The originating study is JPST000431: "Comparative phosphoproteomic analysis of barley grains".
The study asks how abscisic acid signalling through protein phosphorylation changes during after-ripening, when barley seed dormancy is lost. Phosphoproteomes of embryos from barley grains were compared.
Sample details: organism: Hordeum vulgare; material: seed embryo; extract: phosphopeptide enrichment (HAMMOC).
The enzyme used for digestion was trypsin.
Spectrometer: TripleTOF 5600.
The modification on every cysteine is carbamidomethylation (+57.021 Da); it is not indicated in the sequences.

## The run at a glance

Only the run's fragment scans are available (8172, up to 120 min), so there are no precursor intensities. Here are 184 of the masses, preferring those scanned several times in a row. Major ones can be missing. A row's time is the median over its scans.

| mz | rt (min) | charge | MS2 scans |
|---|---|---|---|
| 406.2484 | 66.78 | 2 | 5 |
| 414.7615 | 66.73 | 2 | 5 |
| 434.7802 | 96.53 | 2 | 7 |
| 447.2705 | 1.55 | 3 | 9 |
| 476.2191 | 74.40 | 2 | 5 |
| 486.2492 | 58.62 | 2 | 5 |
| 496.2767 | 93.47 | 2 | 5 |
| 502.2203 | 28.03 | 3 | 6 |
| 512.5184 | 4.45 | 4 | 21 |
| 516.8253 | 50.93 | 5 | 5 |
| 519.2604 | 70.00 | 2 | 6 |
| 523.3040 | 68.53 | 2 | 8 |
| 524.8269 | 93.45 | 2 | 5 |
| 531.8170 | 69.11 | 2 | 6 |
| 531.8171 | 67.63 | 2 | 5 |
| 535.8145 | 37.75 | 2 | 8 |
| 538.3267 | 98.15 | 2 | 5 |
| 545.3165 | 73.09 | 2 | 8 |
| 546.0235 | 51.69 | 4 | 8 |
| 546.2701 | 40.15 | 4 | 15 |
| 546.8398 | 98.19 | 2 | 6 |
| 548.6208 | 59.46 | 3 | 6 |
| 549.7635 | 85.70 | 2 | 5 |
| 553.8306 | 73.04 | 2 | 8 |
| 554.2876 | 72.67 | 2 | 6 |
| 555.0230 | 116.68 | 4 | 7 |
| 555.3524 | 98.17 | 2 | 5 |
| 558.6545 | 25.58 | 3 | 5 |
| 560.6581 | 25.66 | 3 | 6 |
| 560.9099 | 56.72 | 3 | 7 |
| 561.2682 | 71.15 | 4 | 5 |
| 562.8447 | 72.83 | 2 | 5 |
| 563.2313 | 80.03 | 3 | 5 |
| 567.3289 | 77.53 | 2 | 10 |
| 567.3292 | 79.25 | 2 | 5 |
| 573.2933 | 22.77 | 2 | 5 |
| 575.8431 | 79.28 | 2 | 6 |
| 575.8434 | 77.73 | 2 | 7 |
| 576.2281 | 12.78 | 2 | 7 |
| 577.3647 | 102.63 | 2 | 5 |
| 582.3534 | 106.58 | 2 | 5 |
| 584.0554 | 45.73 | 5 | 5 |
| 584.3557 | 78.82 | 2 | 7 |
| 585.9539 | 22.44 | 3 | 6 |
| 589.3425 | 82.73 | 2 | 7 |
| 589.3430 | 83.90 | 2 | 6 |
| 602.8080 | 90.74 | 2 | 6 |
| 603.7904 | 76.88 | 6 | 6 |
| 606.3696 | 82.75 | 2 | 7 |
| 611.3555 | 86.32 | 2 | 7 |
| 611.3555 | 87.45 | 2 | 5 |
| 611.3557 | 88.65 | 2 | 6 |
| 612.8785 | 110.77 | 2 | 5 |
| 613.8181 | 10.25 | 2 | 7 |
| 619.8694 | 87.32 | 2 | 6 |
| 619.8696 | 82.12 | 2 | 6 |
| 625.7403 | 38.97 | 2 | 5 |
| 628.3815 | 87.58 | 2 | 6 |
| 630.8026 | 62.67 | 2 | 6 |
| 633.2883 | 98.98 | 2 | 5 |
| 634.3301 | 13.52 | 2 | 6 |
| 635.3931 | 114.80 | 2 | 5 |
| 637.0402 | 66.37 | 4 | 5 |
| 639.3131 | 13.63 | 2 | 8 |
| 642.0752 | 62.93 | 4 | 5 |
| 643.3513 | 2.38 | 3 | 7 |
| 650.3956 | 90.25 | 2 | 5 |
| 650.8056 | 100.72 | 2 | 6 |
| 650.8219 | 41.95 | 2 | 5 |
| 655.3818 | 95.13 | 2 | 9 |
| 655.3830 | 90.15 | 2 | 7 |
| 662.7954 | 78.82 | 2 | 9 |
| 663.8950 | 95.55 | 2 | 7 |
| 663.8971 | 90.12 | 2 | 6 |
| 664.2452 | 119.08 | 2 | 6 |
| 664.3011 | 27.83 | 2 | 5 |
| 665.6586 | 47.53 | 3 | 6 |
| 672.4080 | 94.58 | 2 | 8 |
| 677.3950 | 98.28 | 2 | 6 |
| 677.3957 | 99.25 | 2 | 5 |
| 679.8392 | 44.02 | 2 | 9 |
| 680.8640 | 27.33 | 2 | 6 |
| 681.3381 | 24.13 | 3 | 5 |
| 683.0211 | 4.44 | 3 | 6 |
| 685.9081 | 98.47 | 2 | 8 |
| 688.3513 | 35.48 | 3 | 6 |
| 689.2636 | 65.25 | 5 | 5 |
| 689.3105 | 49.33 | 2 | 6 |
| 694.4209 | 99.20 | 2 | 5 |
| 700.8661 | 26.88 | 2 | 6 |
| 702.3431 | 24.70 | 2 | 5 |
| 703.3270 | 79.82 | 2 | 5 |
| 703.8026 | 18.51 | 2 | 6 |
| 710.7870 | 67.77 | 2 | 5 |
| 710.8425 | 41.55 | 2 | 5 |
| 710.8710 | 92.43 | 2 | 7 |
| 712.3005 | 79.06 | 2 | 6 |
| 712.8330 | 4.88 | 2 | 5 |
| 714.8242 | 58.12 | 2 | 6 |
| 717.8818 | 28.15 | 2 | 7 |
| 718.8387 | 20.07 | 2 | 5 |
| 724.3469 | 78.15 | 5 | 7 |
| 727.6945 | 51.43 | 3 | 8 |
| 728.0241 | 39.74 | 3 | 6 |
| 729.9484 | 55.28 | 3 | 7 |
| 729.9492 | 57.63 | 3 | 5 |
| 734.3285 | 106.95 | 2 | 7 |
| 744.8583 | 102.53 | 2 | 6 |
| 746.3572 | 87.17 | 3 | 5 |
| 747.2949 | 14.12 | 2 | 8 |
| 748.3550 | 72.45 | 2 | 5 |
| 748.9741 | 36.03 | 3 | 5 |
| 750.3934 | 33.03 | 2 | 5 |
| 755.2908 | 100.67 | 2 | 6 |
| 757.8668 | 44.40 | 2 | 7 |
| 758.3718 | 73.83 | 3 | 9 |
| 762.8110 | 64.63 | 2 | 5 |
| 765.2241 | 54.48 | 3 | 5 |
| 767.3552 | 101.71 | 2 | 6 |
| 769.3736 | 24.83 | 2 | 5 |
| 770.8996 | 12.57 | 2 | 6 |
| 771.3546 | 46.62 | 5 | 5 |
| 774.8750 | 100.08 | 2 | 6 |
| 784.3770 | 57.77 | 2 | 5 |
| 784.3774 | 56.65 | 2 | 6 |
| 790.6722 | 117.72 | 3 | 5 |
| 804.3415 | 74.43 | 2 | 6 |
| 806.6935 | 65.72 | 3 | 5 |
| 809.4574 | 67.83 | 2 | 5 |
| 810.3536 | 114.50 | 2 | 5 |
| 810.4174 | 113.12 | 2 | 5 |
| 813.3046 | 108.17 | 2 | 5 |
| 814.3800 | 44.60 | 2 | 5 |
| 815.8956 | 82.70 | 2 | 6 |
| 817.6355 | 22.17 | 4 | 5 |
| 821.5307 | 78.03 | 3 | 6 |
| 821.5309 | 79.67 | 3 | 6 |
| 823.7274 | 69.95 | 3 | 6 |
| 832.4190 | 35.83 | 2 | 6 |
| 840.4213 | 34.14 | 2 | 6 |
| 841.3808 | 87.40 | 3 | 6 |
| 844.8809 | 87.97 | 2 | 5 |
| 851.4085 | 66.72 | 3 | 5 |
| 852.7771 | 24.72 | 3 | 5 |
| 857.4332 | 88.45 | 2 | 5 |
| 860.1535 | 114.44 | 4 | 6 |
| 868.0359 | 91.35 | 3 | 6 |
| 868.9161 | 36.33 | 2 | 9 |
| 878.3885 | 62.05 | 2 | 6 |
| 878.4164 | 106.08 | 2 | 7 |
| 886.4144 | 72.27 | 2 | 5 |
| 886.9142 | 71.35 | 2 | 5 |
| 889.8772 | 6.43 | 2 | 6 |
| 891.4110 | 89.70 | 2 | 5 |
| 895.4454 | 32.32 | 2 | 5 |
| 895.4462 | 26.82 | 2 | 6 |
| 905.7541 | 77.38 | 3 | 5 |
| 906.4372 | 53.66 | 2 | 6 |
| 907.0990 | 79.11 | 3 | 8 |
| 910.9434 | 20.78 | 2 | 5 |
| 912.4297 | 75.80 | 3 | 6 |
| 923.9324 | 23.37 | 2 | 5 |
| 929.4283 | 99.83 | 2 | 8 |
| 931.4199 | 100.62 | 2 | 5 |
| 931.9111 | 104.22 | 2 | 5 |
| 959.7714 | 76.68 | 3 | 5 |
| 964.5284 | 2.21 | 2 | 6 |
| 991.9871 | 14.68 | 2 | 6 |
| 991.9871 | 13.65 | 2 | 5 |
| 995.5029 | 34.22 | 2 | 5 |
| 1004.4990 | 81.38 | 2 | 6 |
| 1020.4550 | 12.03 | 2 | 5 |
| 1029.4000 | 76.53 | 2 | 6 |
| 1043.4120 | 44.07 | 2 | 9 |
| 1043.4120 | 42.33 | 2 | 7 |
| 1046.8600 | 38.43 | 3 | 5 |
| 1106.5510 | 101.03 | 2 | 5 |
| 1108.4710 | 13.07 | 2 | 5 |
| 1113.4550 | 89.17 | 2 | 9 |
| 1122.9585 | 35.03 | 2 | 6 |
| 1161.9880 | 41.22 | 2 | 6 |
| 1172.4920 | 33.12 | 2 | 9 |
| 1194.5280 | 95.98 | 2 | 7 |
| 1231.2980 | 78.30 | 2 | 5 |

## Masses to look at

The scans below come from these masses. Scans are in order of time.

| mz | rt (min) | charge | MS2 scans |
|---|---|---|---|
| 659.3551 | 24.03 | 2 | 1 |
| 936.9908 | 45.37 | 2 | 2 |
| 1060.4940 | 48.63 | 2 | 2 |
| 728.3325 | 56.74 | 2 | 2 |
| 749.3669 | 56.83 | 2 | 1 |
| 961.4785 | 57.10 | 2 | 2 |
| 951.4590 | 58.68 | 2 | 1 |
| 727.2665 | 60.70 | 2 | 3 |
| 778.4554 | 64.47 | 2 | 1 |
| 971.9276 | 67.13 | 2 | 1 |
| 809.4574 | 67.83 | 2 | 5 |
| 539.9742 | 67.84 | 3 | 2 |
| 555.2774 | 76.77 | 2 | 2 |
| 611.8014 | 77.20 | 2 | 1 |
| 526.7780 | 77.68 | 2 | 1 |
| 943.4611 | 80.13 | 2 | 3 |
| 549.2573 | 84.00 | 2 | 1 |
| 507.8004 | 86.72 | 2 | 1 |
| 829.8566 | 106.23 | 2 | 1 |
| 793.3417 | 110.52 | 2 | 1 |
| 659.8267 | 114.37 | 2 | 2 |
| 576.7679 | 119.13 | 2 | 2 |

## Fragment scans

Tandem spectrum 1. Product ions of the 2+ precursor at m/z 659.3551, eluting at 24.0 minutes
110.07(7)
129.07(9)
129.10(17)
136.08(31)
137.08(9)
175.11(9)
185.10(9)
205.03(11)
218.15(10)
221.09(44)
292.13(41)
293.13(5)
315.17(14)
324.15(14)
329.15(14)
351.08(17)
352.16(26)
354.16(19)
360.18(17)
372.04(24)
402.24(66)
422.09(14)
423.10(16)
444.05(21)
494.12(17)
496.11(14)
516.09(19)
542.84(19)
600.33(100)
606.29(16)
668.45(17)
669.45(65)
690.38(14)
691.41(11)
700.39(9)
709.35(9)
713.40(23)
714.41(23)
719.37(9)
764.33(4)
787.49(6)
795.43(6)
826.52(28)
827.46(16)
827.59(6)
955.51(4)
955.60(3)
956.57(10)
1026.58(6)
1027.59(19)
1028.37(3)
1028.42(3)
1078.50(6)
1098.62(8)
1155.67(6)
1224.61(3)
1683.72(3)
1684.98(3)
Fragment annotation:
- y2 +AK, 218.15
- y4 +PS, 402.24
- y6 +PT, 600.33
- y10, 1026.58
- b2 +YG, 221.09
- b3 +A, 292.13
- y1-18, 129.10
- internal GAAE, 329.15
- Imm-Y, 136.08
Candidate peptides:
#1 YGAAELLPTPSAK [90%]

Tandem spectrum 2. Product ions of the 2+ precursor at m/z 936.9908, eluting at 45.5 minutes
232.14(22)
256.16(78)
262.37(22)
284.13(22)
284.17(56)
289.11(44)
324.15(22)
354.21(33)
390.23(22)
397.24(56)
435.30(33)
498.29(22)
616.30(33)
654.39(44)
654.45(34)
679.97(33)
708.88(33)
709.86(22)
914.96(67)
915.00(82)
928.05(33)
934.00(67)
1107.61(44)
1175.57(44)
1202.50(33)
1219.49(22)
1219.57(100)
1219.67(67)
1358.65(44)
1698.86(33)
Fragment annotation:
- y2 +GR, 232.14
- b4, 397.24
- b5 +T, 498.29
- b6 +R, 654.39
- b11, 1107.61
- b16, 1698.86
- a3, 256.16
Candidate peptides:
#1 (ac)-AAVLTRPTPGTVQCFGR [90%]

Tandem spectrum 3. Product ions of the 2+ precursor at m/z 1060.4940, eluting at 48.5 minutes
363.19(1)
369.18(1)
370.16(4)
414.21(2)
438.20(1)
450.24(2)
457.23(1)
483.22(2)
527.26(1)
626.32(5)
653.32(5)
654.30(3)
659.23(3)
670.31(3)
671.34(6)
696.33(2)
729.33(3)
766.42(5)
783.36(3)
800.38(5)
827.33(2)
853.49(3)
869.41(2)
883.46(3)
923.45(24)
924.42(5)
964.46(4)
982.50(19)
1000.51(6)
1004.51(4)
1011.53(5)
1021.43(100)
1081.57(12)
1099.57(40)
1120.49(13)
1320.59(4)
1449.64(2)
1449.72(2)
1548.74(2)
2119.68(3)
Fragment annotation:
- y5, 659.23
- y7 +PA, 827.33
- y9 +PP, 1021.43
- y10 +V, 1120.49
- y12 +SI, 1320.59
- y13 +E, 1449.64
- y14 +V, 1548.74
- b7, 671.34
- b8 +E, 800.38
- b10 +SI, 1000.51
- b11 +V, 1099.57
- y7-98, 729.33
- y9-98, 923.45
- b5-18, 483.22
- b7-18, 653.32
- b7-17, 654.30
- b8-17, 783.36
- b9-18, 869.41
- b10-18, 982.50
- b11-18, 1081.57
Candidate peptides:
#1 SENGLAVESIVPPPAS(ph)SEEK [45%]
#2 SENGLAVESIVPPPASS(ph)EEK [45%]
The peaks do not settle the modification site.

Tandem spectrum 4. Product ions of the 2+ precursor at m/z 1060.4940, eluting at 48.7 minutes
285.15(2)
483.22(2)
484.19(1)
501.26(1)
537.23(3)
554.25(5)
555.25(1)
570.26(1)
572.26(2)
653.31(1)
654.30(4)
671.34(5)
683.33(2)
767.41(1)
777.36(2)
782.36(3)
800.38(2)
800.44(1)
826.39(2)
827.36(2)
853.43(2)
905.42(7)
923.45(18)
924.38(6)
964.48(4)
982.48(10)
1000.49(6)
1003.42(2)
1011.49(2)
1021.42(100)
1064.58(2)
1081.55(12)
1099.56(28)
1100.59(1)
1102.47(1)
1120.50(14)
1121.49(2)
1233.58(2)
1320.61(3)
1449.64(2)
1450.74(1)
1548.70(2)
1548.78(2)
Fragment annotation:
- y8, 924.38
- y9 +P, 1021.42
- y10 +V, 1120.50
- y11 +I, 1233.58
- y12 +S, 1320.61
- y13 +E, 1449.64
- y14 +V, 1548.70
- b7, 671.34
- b8 +E, 800.38
- b10 +SI, 1000.49
- b11 +V, 1099.56
- b16, 1548.78
- y8-98, 826.39
- y9-98, 923.45
- y9-18, 1003.42
- y10-18, 1102.47
- y14-98, 1450.74
- b5-18, 483.22
- b6-18, 554.25
- b6-17, 555.25
- b7-17, 654.30
- b8-18, 782.36
- b10-18, 982.48
- b11-18, 1081.55
- prec-98^2, 1011.49
- internal NGL, 285.15
Candidate peptides:
#1 SENGLAVESIVPPPASS(ph)EEK [55%]
#2 SENGLAVESIVPPPAS(ph)SEEK [35%]
The peaks do not settle the modification site.

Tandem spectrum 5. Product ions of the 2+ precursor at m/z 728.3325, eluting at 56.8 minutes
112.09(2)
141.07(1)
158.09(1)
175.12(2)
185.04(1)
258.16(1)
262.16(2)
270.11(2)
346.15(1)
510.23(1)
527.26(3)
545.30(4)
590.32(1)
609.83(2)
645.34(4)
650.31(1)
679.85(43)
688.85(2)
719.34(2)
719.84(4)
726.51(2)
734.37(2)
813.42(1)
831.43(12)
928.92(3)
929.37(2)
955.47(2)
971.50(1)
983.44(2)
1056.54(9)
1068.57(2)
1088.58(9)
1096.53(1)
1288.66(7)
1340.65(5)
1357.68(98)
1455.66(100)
Fragment annotation:
- y1 +R, 175.12
- y5, 590.32
- y7 +GS, 734.37
- y8 +P, 831.43
- y10 +TR, 1088.58
- y12 +AE, 1288.66
- y1-17, 158.09
- y8-18, 813.42
- b2-98, 141.07
- b3-98, 270.11
- b5-98, 527.26
- b10-98, 983.44
- b11-98, 1096.53
- prec-18^2, 719.34
- prec, 1455.66
Candidate peptides:
#1 S(ph)AETRPGSSQLSR [45%]
#2 S(ph)AETRPGSSQISR [45%]
The I/L forms fit the peaks equally well.

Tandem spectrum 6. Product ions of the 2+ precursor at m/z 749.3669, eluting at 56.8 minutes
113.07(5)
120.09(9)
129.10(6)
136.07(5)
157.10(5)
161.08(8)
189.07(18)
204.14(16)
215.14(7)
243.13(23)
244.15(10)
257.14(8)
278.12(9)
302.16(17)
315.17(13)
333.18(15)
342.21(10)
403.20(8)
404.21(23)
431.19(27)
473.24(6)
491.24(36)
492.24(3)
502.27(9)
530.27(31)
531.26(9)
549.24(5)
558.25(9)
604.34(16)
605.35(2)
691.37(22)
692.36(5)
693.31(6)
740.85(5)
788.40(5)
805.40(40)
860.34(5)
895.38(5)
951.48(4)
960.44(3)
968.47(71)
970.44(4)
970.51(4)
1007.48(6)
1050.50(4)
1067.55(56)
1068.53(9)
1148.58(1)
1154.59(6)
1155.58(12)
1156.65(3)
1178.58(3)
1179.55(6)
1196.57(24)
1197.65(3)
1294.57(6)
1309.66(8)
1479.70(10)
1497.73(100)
Fragment annotation:
- y2 +GK, 204.14
- y3 +E, 333.18
- y4 +A, 404.21
- y5 +S, 491.24
- y6 +L, 604.34
- y7 +S, 691.37
- y8 +N, 805.40
- y8^2, 403.20
- y9 +Y, 968.47
- y10 +V, 1067.55
- y11 +E, 1196.57
- y12 +L, 1309.66
- b3 +GML, 302.16
- b4 +E, 431.19
- b5 +V, 530.27
- b9, 1007.48
- b12 +SAE, 1294.57
- y3-18, 315.17
- y5-18, 473.24
- y10-17, 1050.50
- y11-18, 1178.58
- y11-17, 1179.55
- a5, 502.27
- prec-17^2, 740.85
- internal LE-28, 215.14
- internal LE, 243.13
- Imm-Y, 136.07
Candidate peptides:
#1 GMLEVYNSLSAEGK [99%]

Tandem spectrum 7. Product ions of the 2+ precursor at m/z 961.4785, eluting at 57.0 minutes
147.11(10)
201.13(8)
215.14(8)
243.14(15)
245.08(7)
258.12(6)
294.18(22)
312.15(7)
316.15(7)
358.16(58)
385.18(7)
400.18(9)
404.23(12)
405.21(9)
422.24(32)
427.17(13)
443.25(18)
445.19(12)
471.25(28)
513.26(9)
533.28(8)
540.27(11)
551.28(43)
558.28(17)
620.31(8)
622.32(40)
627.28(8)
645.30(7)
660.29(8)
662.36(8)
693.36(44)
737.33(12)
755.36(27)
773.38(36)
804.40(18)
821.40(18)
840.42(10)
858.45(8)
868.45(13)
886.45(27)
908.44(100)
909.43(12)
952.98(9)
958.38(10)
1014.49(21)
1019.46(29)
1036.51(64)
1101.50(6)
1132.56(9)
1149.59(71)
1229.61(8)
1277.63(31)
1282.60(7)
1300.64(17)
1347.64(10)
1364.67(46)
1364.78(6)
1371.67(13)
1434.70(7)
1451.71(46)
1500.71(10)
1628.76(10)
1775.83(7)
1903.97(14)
Fragment annotation:
- y1 +K, 147.11
- y2 +F, 294.18
- y3 +Q, 422.24
- y4 +E, 551.28
- y5 +A, 622.32
- y6 +A, 693.36
- y7 +Q, 821.40
- y8 +S, 908.44
- y9 +Q, 1036.51
- y10 +L, 1149.59
- y11 +Q, 1277.63
- y12 +S, 1364.67
- y13 +S, 1451.71
- y15^2 +DL, 840.42
- b2 +IE, 243.14
- b3 +D, 358.16
- b4 +L, 471.25
- b5 +S, 558.28
- b6 +S, 645.30
- b7 +Q, 773.38
- b8 +L, 886.45
- b9 +Q, 1014.49
- b11 +SQ, 1229.61
- b12 +A, 1300.64
- b13 +A, 1371.67
- b14 +E, 1500.71
- b15 +Q, 1628.76
- b16 +F, 1775.83
- y3-17, 405.21
- y4-18, 533.28
- y7-17, 804.40
- y9-17, 1019.46
- y10-17, 1132.56
- y12-17, 1347.64
- y13-17, 1434.70
- b5-18, 540.27
- b7-18, 755.36
- b8-18, 868.45
- a2, 215.14
- a8, 858.45
- prec-17^2, 952.98
- internal ED, 245.08
- internal DLS, 316.15
- internal EDLS, 445.19
Candidate peptides:
#1 IEDLSSQLQSQAAEQFK [99%]

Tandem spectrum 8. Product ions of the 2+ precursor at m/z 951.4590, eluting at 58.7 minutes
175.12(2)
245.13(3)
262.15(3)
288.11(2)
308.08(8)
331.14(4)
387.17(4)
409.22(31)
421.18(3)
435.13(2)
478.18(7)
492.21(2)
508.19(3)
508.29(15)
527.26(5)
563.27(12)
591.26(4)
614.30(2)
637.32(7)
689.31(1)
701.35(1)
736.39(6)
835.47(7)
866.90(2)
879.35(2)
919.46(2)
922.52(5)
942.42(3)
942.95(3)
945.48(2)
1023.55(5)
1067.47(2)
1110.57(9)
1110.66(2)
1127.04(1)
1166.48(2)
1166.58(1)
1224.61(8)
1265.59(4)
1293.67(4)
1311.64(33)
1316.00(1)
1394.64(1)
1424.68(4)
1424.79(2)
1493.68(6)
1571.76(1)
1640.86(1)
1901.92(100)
Fragment annotation:
- y1 +R, 175.12
- y2 +S, 262.15
- y3 +F, 409.22
- y4 +V, 508.29
- y6 +VE, 736.39
- y7 +V, 835.47
- y9 +TS, 1023.55
- y10 +S, 1110.57
- y11 +N, 1224.61
- y12 +S, 1311.64
- y14 +M(ox)I, 1571.76
- b3 +AVC, 331.14
- b4 +M(ox), 478.18
- b5 +I, 591.26
- b12, 1265.59
- b13 +E, 1394.64
- b14 +V, 1493.68
- y2-17, 245.13
- y12-18, 1293.67
- b5-64, 527.26
- b6-64, 614.30
- prec-64^2, 919.46
- prec-17^2, 942.95
- prec, 1901.92
- internal CM(ox)IS, 508.19
Candidate peptides:
#1 AVCM(ox)ISNSTSVVEVFSR [99%]

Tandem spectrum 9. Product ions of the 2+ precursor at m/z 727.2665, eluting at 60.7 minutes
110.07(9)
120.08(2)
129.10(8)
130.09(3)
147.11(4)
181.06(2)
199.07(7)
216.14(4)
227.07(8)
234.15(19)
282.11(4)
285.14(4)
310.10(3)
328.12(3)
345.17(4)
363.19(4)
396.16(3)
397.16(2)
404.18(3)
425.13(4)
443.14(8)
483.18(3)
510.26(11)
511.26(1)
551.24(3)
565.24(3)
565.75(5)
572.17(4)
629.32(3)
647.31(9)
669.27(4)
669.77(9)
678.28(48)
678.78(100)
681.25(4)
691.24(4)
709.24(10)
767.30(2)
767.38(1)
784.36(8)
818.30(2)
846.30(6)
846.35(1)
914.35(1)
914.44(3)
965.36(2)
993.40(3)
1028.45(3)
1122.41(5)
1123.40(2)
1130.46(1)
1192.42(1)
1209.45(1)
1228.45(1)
Fragment annotation:
- y1 +K, 147.11
- y2 +S, 234.15
- y3 +E, 363.19
- y4 +F, 510.26
- y5 +H, 647.31
- y6 +H, 784.36
- y8 +DE, 1028.45
- y9^2 +T, 565.24
- y1-18, 129.10
- y1-17, 130.09
- y2-18, 216.14
- y3-18, 345.17
- b2-98, 227.07
- b3-98, 328.12
- b4-98, 443.14
- b5-98, 572.17
- b6-98, 709.24
- b7-98, 846.30
- b9-98, 1122.41
- b10-98, 1209.45
- prec-98^2, 678.28
- internal TDEH, 483.18
- internal EHHF, 551.24
- Imm-H, 110.07
- Imm-F, 120.08
Candidate peptides:
#1 (ac)-S(ph)DTDEHHFESK [95%]

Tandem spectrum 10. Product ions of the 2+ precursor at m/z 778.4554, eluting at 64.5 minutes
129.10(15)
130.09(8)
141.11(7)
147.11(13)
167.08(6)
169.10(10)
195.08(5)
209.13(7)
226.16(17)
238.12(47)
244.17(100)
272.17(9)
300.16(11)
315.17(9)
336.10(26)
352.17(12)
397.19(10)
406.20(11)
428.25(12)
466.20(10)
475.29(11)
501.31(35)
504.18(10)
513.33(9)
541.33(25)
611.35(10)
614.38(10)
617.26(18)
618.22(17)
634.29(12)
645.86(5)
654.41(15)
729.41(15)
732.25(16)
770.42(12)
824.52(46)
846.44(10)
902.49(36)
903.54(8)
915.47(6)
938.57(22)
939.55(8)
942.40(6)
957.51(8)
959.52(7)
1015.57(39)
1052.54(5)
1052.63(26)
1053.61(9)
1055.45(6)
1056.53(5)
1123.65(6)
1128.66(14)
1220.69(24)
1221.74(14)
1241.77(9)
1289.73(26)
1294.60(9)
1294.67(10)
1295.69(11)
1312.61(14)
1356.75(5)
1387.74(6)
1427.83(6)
Fragment annotation:
- y1 +K, 147.11
- y4 +SQI, 475.29
- y8, 902.49
- y9 +L, 1015.57
- y10 +I, 1128.66
- y12 +DL, 1356.75
- y13 +A, 1427.83
- b3 +KAD, 315.17
- b4 +L, 428.25
- b5 +I, 541.33
- b6 +L, 654.41
- y1-18, 129.10
Candidate peptides:
#1 KADLILGEIQSQIK [99%]

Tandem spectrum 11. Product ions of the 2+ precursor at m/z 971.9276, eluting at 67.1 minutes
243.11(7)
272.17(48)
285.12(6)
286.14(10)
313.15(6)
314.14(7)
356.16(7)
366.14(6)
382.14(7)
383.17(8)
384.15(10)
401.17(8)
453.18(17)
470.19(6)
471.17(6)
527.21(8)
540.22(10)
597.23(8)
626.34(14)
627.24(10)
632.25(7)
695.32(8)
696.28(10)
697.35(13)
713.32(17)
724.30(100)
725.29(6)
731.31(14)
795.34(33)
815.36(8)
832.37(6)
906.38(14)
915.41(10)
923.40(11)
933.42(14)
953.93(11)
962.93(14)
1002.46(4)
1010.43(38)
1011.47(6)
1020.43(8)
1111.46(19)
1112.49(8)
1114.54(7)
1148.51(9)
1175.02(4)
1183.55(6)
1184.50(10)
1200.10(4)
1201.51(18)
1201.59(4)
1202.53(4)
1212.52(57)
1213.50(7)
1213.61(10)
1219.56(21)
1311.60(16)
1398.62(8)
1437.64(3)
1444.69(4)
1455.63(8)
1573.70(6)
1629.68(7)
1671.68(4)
Fragment annotation:
- y2 +PR, 272.17
- y4 +ST(ph), 540.22
- y5 +S, 627.24
- y6 +P, 724.30
- y7 +A, 795.34
- y8 +Q, 923.40
- y9 +S, 1010.43
- y10 +T, 1111.46
- y11 +T, 1212.52
- y12 +V, 1311.60
- y13 +S, 1398.62
- y14 +G, 1455.63
- y16 +SS, 1629.68
- y16^2, 815.36
- b3 +GAN, 243.11
- b4 +A, 314.14
- b5 +S, 401.17
- b8 +SGS, 632.25
- b10 +VT, 832.37
- b11 +T, 933.42
- b13 +SQ, 1148.51
- b14 +A, 1219.56
- b18, 1671.68
- y6-98, 626.34
- y7-98, 697.35
- y8-17, 906.38
- y11-98, 1114.54
- y12-98, 1213.61
- y14-18, 1437.64
- y15-98, 1444.69
- b5-18, 383.17
- b5-17, 384.15
- b6-18, 470.19
- b7-18, 527.21
- b9-18, 713.32
- b11-18, 915.41
- b12-18, 1002.46
- b14-17, 1202.53
- b18-98, 1573.70
- prec-18^2, 962.93
Candidate peptides:
#1 GANASSGSVTTSQAPSST(ph)PR [90%]
#2 GANASSGSVTTSQAPSS(ph)TPR [5%]
The peaks do not settle the modification site.

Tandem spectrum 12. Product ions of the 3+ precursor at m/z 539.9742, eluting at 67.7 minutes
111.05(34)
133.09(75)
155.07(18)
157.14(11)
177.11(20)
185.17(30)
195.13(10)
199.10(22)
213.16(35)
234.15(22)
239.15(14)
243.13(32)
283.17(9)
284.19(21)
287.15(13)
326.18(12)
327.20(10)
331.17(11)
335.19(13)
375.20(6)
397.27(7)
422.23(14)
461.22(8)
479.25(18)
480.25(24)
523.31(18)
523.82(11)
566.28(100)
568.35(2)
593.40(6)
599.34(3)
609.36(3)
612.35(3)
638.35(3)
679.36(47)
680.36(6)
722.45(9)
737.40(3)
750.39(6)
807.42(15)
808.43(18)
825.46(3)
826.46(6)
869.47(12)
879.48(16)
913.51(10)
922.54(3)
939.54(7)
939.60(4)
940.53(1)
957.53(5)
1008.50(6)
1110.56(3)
Fragment annotation:
- y2 +SK, 234.15
- y3 +T, 335.19
- y4 +S, 422.23
- y5 +G, 479.25
- y6 +S, 566.28
- y7 +I, 679.36
- y8 +A, 750.39
- y9 +G, 807.42
- b2 +LV, 213.16
- b3 +A, 284.19
- b10, 939.54
- b6-18, 593.40
- b7-18, 722.45
- a2, 185.17
Candidate peptides:
#1 LVALLTEAGAISGSTSK [99%]

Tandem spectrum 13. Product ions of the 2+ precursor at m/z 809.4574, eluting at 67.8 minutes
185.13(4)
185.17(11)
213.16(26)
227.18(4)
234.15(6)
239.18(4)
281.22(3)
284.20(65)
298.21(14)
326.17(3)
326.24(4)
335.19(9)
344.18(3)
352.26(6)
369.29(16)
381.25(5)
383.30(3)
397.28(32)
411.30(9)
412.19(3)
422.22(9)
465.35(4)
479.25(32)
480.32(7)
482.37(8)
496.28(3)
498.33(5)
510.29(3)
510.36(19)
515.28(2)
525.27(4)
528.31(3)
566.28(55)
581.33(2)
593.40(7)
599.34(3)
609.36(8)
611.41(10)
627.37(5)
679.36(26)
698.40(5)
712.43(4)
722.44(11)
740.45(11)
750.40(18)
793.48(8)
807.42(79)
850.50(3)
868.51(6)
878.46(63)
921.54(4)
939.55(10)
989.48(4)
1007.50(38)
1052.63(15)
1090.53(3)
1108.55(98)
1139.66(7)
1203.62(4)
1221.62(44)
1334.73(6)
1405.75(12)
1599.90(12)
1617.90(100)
Same neutral mass as scan 12, at another charge and at about the same time. Shared peaks include that scan's y2, y3, y4, y5, y6, y7, y8 and y9.
Fragment annotation:
- y2 +SK, 234.15
- y3 +T, 335.19
- y4 +S, 422.22
- y5 +G, 479.25
- y6 +S, 566.28
- y7 +I, 679.36
- y8 +A, 750.40
- y9 +G, 807.42
- y10 +A, 878.46
- y11 +E, 1007.50
- y12 +T, 1108.55
- y13 +L, 1221.62
- y14 +L, 1334.73
- y15 +A, 1405.75
- b2 +LV, 213.16
- b3 +A, 284.20
- b4 +L, 397.28
- b5 +L, 510.36
- b6 +T, 611.41
- b7 +E, 740.45
- b9 +AG, 868.51
- b10 +A, 939.55
- b11 +I, 1052.63
- b12 +S, 1139.66
- y11-18, 989.48
- y12-18, 1090.53
- y13-18, 1203.62
- b6-18, 593.40
- b7-18, 722.44
- b8-18, 793.48
- b9-18, 850.50
- b10-18, 921.54
- a2, 185.17
- a4, 369.29
- a5, 482.37
- prec, 1617.90
- internal AL, 185.13
- internal LL, 227.18
- internal ALL, 298.21
- internal LTE-18, 326.17
- internal LTE, 344.18
Candidate peptides:
#1 LVALLTEAGAISGSTSK [99%]

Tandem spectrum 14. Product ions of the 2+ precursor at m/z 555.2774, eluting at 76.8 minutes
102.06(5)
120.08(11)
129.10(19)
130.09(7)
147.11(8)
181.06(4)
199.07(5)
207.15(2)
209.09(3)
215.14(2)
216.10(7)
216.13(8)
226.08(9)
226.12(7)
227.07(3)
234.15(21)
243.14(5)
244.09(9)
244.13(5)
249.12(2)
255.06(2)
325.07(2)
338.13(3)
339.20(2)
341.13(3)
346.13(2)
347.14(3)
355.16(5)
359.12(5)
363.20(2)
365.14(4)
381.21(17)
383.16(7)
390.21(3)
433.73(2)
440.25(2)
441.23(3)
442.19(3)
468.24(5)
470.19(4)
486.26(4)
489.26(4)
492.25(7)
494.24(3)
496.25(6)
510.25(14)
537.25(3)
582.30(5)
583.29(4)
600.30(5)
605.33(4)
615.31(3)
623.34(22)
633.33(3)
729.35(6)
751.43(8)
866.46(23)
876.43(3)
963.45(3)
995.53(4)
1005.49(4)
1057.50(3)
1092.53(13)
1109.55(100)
Fragment annotation:
- y1 +K, 147.11
- y2 +S, 234.15
- y3 +F, 381.21
- y4 +E, 510.25
- y5 +L, 623.34
- y6 +K, 751.43
- y7 +D, 866.46
- y7^2, 433.73
- b2 +NE, 244.09
- b3 +D, 359.12
- b5 +KL, 600.30
- b6 +E, 729.35
- b8 +FS, 963.45
- y1-17, 130.09
- y2-18, 216.13
- y3-18, 363.20
- y4-18, 492.25
- y5-18, 605.33
- y8-18^2, 489.26
- b2-18, 226.08
- b2-17, 227.07
- b4-17, 470.19
- b5-18, 582.30
- a2, 216.10
- prec, 1109.55
- internal EDKL, 486.26
- Imm-F, 120.08
Candidate peptides:
#1 NEDKLEFSK [99%]

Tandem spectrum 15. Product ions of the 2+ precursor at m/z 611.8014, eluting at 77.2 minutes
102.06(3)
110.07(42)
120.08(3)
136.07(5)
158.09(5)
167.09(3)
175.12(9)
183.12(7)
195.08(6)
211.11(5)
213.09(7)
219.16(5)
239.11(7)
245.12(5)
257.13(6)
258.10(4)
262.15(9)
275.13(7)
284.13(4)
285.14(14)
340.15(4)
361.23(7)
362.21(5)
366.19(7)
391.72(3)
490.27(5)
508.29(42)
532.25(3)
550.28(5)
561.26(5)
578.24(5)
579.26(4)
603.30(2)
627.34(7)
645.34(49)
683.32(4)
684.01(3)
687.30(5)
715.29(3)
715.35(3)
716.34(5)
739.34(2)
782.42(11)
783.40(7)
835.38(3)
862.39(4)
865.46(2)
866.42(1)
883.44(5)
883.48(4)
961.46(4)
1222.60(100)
Fragment annotation:
- y1 +R, 175.12
- y2 +S, 262.15
- y3 +V, 361.23
- y4 +F, 508.29
- y5 +H, 645.34
- y6 +H, 782.42
- y7 +T, 883.44
- b2 +(pyro)-QV, 211.11
- b3 +E, 340.15
- b7, 862.39
- b8 +V, 961.46
- y1-17, 158.09
- y2-17, 245.12
- y5-18, 627.34
- y7-18, 865.46
- y7-17, 866.42
- a2, 183.12
- prec, 1222.60
- internal TH, 239.11
- Imm-H, 110.07
- Imm-F, 120.08
Candidate peptides:
#1 (pyro)-QVETHHFVSR [99%]

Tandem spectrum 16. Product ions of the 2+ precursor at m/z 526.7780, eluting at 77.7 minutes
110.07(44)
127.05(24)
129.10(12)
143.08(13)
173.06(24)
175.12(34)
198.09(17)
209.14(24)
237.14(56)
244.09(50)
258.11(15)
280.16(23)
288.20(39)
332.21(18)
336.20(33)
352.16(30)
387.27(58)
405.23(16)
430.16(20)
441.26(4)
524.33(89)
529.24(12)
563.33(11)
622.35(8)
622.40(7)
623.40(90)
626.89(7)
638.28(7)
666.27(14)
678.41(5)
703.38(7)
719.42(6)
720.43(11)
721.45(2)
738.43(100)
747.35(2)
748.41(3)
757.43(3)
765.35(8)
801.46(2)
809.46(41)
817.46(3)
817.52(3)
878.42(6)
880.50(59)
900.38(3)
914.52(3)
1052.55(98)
Fragment annotation:
- y1 +R, 175.12
- y2 +L, 288.20
- y3 +V, 387.27
- y4 +H, 524.33
- y5 +V, 623.40
- y6 +D, 738.43
- y7 +A, 809.46
- y7^2, 405.23
- y8 +A, 880.50
- b2 +GD, 173.06
- b3 +A, 244.09
- b5 +AD, 430.16
- b7 +VH, 666.27
- b8 +V, 765.35
- b9 +L, 878.42
- y6-18, 720.43
- b8-18, 747.35
- prec, 1052.55
- internal AA, 143.08
- internal VH-28, 209.14
- internal VH, 237.14
- internal DAA, 258.11
- internal DVH, 352.16
- Imm-H, 110.07
Candidate peptides:
#1 GDAADVHVLR [99%]

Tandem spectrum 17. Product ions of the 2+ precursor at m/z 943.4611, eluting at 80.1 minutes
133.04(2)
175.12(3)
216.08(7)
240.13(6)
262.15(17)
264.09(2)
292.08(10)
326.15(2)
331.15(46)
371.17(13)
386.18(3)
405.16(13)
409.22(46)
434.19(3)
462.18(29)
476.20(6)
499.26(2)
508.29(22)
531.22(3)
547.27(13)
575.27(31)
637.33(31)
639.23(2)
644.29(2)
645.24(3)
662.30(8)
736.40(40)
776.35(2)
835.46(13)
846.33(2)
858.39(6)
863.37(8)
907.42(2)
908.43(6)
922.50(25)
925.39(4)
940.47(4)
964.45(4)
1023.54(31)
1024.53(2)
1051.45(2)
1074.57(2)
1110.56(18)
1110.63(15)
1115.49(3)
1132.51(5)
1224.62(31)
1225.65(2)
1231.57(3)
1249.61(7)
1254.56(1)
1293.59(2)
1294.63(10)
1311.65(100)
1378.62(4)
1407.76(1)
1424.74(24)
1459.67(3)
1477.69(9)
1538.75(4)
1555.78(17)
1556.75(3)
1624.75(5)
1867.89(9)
Compared with scan 8, this peptide measures about 16.00 Da lighter. Shared peaks include scan 8's y3, y4, y6, y7, y9, y10, y11 and y12. Moved by the same mass: scan 8's b4 to 462.18, b5 to 575.27, b12 to 1249.61, b13 to 1378.62, b14 to 1477.69.
Fragment annotation:
- y1 +R, 175.12
- y2 +S, 262.15
- y3 +F, 409.22
- y4 +V, 508.29
- y5 +E, 637.33
- y6 +V, 736.40
- y7 +V, 835.46
- y8 +S, 922.50
- y9 +T, 1023.54
- y10 +S, 1110.56
- y11 +N, 1224.62
- y12 +S, 1311.65
- y13 +I, 1424.74
- y14 +M, 1555.78
- y15^2 +C, 858.39
- b3 +AVC, 331.15
- b4 +M, 462.18
- b5 +I, 575.27
- b6 +S, 662.30
- b7 +N, 776.35
- b8 +S, 863.37
- b10 +TS, 1051.45
- b12 +VV, 1249.61
- b13 +E, 1378.62
- b14 +V, 1477.69
- b15 +F, 1624.75
- y10-17^2, 547.27
- y12-17, 1294.63
- y14-17, 1538.75
- b6-18, 644.29
- b11-18, 1132.51
- b12-18, 1231.57
- b14-18, 1459.67
- a4, 434.19
- internal CMI, 405.16
- Imm-C(cam), 133.04
Candidate peptides:
#1 AVCMISNSTSVVEVFSR [99%]

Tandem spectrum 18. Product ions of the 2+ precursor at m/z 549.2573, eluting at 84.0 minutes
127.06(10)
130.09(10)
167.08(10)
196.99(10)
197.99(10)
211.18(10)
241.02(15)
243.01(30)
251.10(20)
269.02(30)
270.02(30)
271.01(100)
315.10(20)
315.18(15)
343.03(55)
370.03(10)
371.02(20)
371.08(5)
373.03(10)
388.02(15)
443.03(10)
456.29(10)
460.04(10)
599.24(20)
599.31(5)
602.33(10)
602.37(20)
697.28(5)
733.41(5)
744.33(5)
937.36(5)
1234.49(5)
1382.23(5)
Fragment annotation: -
Candidate peptides: unidentified

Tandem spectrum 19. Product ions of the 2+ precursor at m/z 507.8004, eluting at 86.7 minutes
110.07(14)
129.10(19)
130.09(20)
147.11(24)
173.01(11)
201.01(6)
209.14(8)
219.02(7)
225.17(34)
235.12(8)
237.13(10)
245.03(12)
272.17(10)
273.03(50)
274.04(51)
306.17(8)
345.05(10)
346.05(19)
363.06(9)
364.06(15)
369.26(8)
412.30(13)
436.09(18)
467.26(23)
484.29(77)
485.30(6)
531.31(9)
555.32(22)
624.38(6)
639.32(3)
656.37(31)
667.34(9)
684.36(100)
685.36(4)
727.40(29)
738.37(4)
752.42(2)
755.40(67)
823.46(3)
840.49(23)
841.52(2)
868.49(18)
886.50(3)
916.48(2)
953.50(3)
Fragment annotation:
- y1 +K, 147.11
- y5, 531.31
- b3 +RLV, 369.26
- b4 +D, 484.29
- b5 +A, 555.32
- b6 +E, 684.36
- b7 +A, 755.40
- b8 +L, 868.49
- y1-18, 129.10
- y1-17, 130.09
- y7-18, 727.40
- y8-18, 840.49
- b4-17, 467.26
- b6-17, 667.34
- b7-17, 738.37
- a6, 656.37
Candidate peptides:
#1 RLVDAEALK [99%]

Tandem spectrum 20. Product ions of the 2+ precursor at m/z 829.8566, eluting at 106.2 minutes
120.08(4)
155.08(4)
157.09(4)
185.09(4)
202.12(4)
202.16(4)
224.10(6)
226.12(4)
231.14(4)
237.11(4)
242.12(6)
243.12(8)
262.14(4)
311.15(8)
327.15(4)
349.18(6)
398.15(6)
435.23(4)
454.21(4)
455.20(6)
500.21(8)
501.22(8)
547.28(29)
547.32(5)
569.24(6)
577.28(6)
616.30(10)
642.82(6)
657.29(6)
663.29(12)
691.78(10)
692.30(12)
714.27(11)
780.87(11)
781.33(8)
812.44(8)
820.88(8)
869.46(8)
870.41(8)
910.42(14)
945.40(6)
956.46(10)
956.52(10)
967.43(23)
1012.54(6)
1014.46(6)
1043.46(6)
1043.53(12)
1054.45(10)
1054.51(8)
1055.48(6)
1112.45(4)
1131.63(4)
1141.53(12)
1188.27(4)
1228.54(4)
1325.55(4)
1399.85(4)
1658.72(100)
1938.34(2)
Fragment annotation:
- y3 +SSR, 349.18
- y5 +PT, 547.28
- y6 +S(ph), 714.27
- y8 +PV, 910.42
- y9 +G, 967.43
- y10 +S, 1054.45
- y12 +SS, 1228.54
- y13^2 +P, 663.29
- b7, 692.30
- b11, 1112.45
- y6-98, 616.30
- y8-98, 812.44
- y9-98, 869.46
- y9-98^2, 435.23
- y10-98, 956.46
- y11-98, 1043.53
- y14-98^2, 642.82
- b5-18, 500.21
- b11-98, 1014.46
- prec-98^2, 780.87
- prec, 1658.72
- Imm-F, 120.08
Candidate peptides:
#1 EFGPSSSGPVS(ph)PTSSR [99%]

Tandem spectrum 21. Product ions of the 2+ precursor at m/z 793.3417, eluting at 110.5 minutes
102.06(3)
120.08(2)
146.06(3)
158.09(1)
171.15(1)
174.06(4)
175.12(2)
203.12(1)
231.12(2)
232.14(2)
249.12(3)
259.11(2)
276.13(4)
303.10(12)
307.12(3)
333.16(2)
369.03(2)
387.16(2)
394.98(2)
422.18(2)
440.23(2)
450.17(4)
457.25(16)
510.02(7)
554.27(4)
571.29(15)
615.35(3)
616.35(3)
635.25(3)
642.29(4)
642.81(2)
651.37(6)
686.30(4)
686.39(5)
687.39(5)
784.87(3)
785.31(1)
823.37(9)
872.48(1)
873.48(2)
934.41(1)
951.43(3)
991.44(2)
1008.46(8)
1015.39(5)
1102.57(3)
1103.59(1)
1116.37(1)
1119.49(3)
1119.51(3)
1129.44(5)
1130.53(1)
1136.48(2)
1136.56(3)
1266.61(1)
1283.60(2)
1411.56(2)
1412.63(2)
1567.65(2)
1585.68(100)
Fragment annotation:
- y1 +R, 175.12
- y4 +PAN, 457.25
- y5 +N, 571.29
- y7 +HD, 823.37
- y8 +Q, 951.43
- y9 +G, 1008.46
- y11 +FQ, 1283.60
- y11^2, 642.29
- y12 +E, 1412.63
- b1 +(ac)-M, 174.06
- b2 +E, 303.10
- b3 +F, 450.17
- b5 +QG, 635.25
- b8 +QHD, 1015.39
- b9 +N, 1129.44
- b12 +PAN, 1411.56
- y1-17, 158.09
- y4-17, 440.23
- y5-17, 554.27
- y8-17, 934.41
- y9-17, 991.44
- y10-17, 1119.49
- a1, 146.06
- a3, 422.18
- prec, 1585.68
- internal FQG, 333.16
- Imm-F, 120.08
Candidate peptides:
#1 (ac)-MEFQGQHDNPANR [99%]

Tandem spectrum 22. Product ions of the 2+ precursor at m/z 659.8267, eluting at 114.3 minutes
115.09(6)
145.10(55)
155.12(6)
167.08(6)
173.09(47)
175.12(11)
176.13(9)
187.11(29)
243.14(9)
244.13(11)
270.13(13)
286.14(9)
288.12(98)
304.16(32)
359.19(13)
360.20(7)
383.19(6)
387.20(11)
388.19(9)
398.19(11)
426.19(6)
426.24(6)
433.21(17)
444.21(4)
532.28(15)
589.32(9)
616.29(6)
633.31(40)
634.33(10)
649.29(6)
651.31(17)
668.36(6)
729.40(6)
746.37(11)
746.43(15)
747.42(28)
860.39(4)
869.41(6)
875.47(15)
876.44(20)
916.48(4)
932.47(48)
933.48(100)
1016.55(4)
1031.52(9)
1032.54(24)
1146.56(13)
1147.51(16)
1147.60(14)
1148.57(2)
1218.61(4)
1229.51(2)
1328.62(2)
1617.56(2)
Fragment annotation:
- y1 +R, 175.12
- y2 +E, 304.16
- y5 +TVE, 633.31
- y8 +GEL, 932.47
- y9 +V, 1031.52
- y10 +D, 1146.56
- b2 +TA, 173.09
- b3 +D, 288.12
- b4 +V, 387.20
- b5 +G, 444.21
- y5-17, 616.29
- b5-18, 426.19
- prec-17^2, 651.31
- internal ADV, 286.14
Candidate peptides:
#1 TADVGELTVEER [99%]

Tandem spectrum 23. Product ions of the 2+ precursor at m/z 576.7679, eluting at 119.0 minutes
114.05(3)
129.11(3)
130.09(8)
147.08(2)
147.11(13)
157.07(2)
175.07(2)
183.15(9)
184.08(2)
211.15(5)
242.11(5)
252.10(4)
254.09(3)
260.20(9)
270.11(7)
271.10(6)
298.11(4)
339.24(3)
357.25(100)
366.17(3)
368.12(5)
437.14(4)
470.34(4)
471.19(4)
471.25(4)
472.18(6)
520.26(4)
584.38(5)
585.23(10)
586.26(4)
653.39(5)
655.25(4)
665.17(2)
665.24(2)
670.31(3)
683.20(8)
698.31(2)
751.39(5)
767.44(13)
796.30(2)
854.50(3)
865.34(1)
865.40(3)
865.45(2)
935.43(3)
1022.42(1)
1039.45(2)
Fragment annotation:
- y1 +K, 147.11
- y2 +I, 260.20
- y3 +P, 357.25
- y4 +I, 470.34
- y6 +GG, 584.38
- b1 +(ac)-A, 114.05
- b7, 683.20
- b8 +I, 796.30
- y1-17, 130.09
- y3-18, 339.24
- y7-98, 653.39
- y8-98, 767.44
- y9-17, 935.43
- y10-98^2, 471.25
- b3-18, 270.11
- b5-98, 471.19
- b7-98, 585.23
- b8-98, 698.31
Candidate peptides:
#1 (ac)-ASSNS(ph)GGIPIK [85%]
#2 (ac)-ASS(ph)NSGGIPIK [10%]
The peaks do not settle the modification site.

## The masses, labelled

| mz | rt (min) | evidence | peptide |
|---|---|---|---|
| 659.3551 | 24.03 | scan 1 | YGAAELLPTPSAK |
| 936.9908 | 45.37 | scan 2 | (ac)-AAVLTRPTPGTVQCFGR |
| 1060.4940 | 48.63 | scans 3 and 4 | SENGLAVESIVPPPASS(ph)EEK (site uncertain) |
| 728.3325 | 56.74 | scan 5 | S(ph)AETRPGSSQLSR (I or L uncertain) |
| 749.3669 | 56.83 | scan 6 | GMLEVYNSLSAEGK |
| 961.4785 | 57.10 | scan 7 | IEDLSSQLQSQAAEQFK |
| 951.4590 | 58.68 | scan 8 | AVCM(ox)ISNSTSVVEVFSR |
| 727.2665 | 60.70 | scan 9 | (ac)-S(ph)DTDEHHFESK |
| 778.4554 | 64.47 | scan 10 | KADLILGEIQSQIK |
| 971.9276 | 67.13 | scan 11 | GANASSGSVTTSQAPSST(ph)PR (site uncertain) |
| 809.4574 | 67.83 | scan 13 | LVALLTEAGAISGSTSK |
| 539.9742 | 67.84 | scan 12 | LVALLTEAGAISGSTSK |
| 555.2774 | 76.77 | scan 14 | NEDKLEFSK |
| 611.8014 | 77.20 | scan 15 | (pyro)-QVETHHFVSR |
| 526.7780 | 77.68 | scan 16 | GDAADVHVLR |
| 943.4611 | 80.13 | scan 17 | AVCMISNSTSVVEVFSR |
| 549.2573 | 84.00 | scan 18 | no label |
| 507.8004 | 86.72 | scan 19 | RLVDAEALK |
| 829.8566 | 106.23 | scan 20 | EFGPSSSGPVS(ph)PTSSR |
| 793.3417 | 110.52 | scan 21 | (ac)-MEFQGQHDNPANR |
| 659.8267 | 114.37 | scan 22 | TADVGELTVEER |
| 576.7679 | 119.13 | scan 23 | (ac)-ASSNS(ph)GGIPIK (site uncertain) |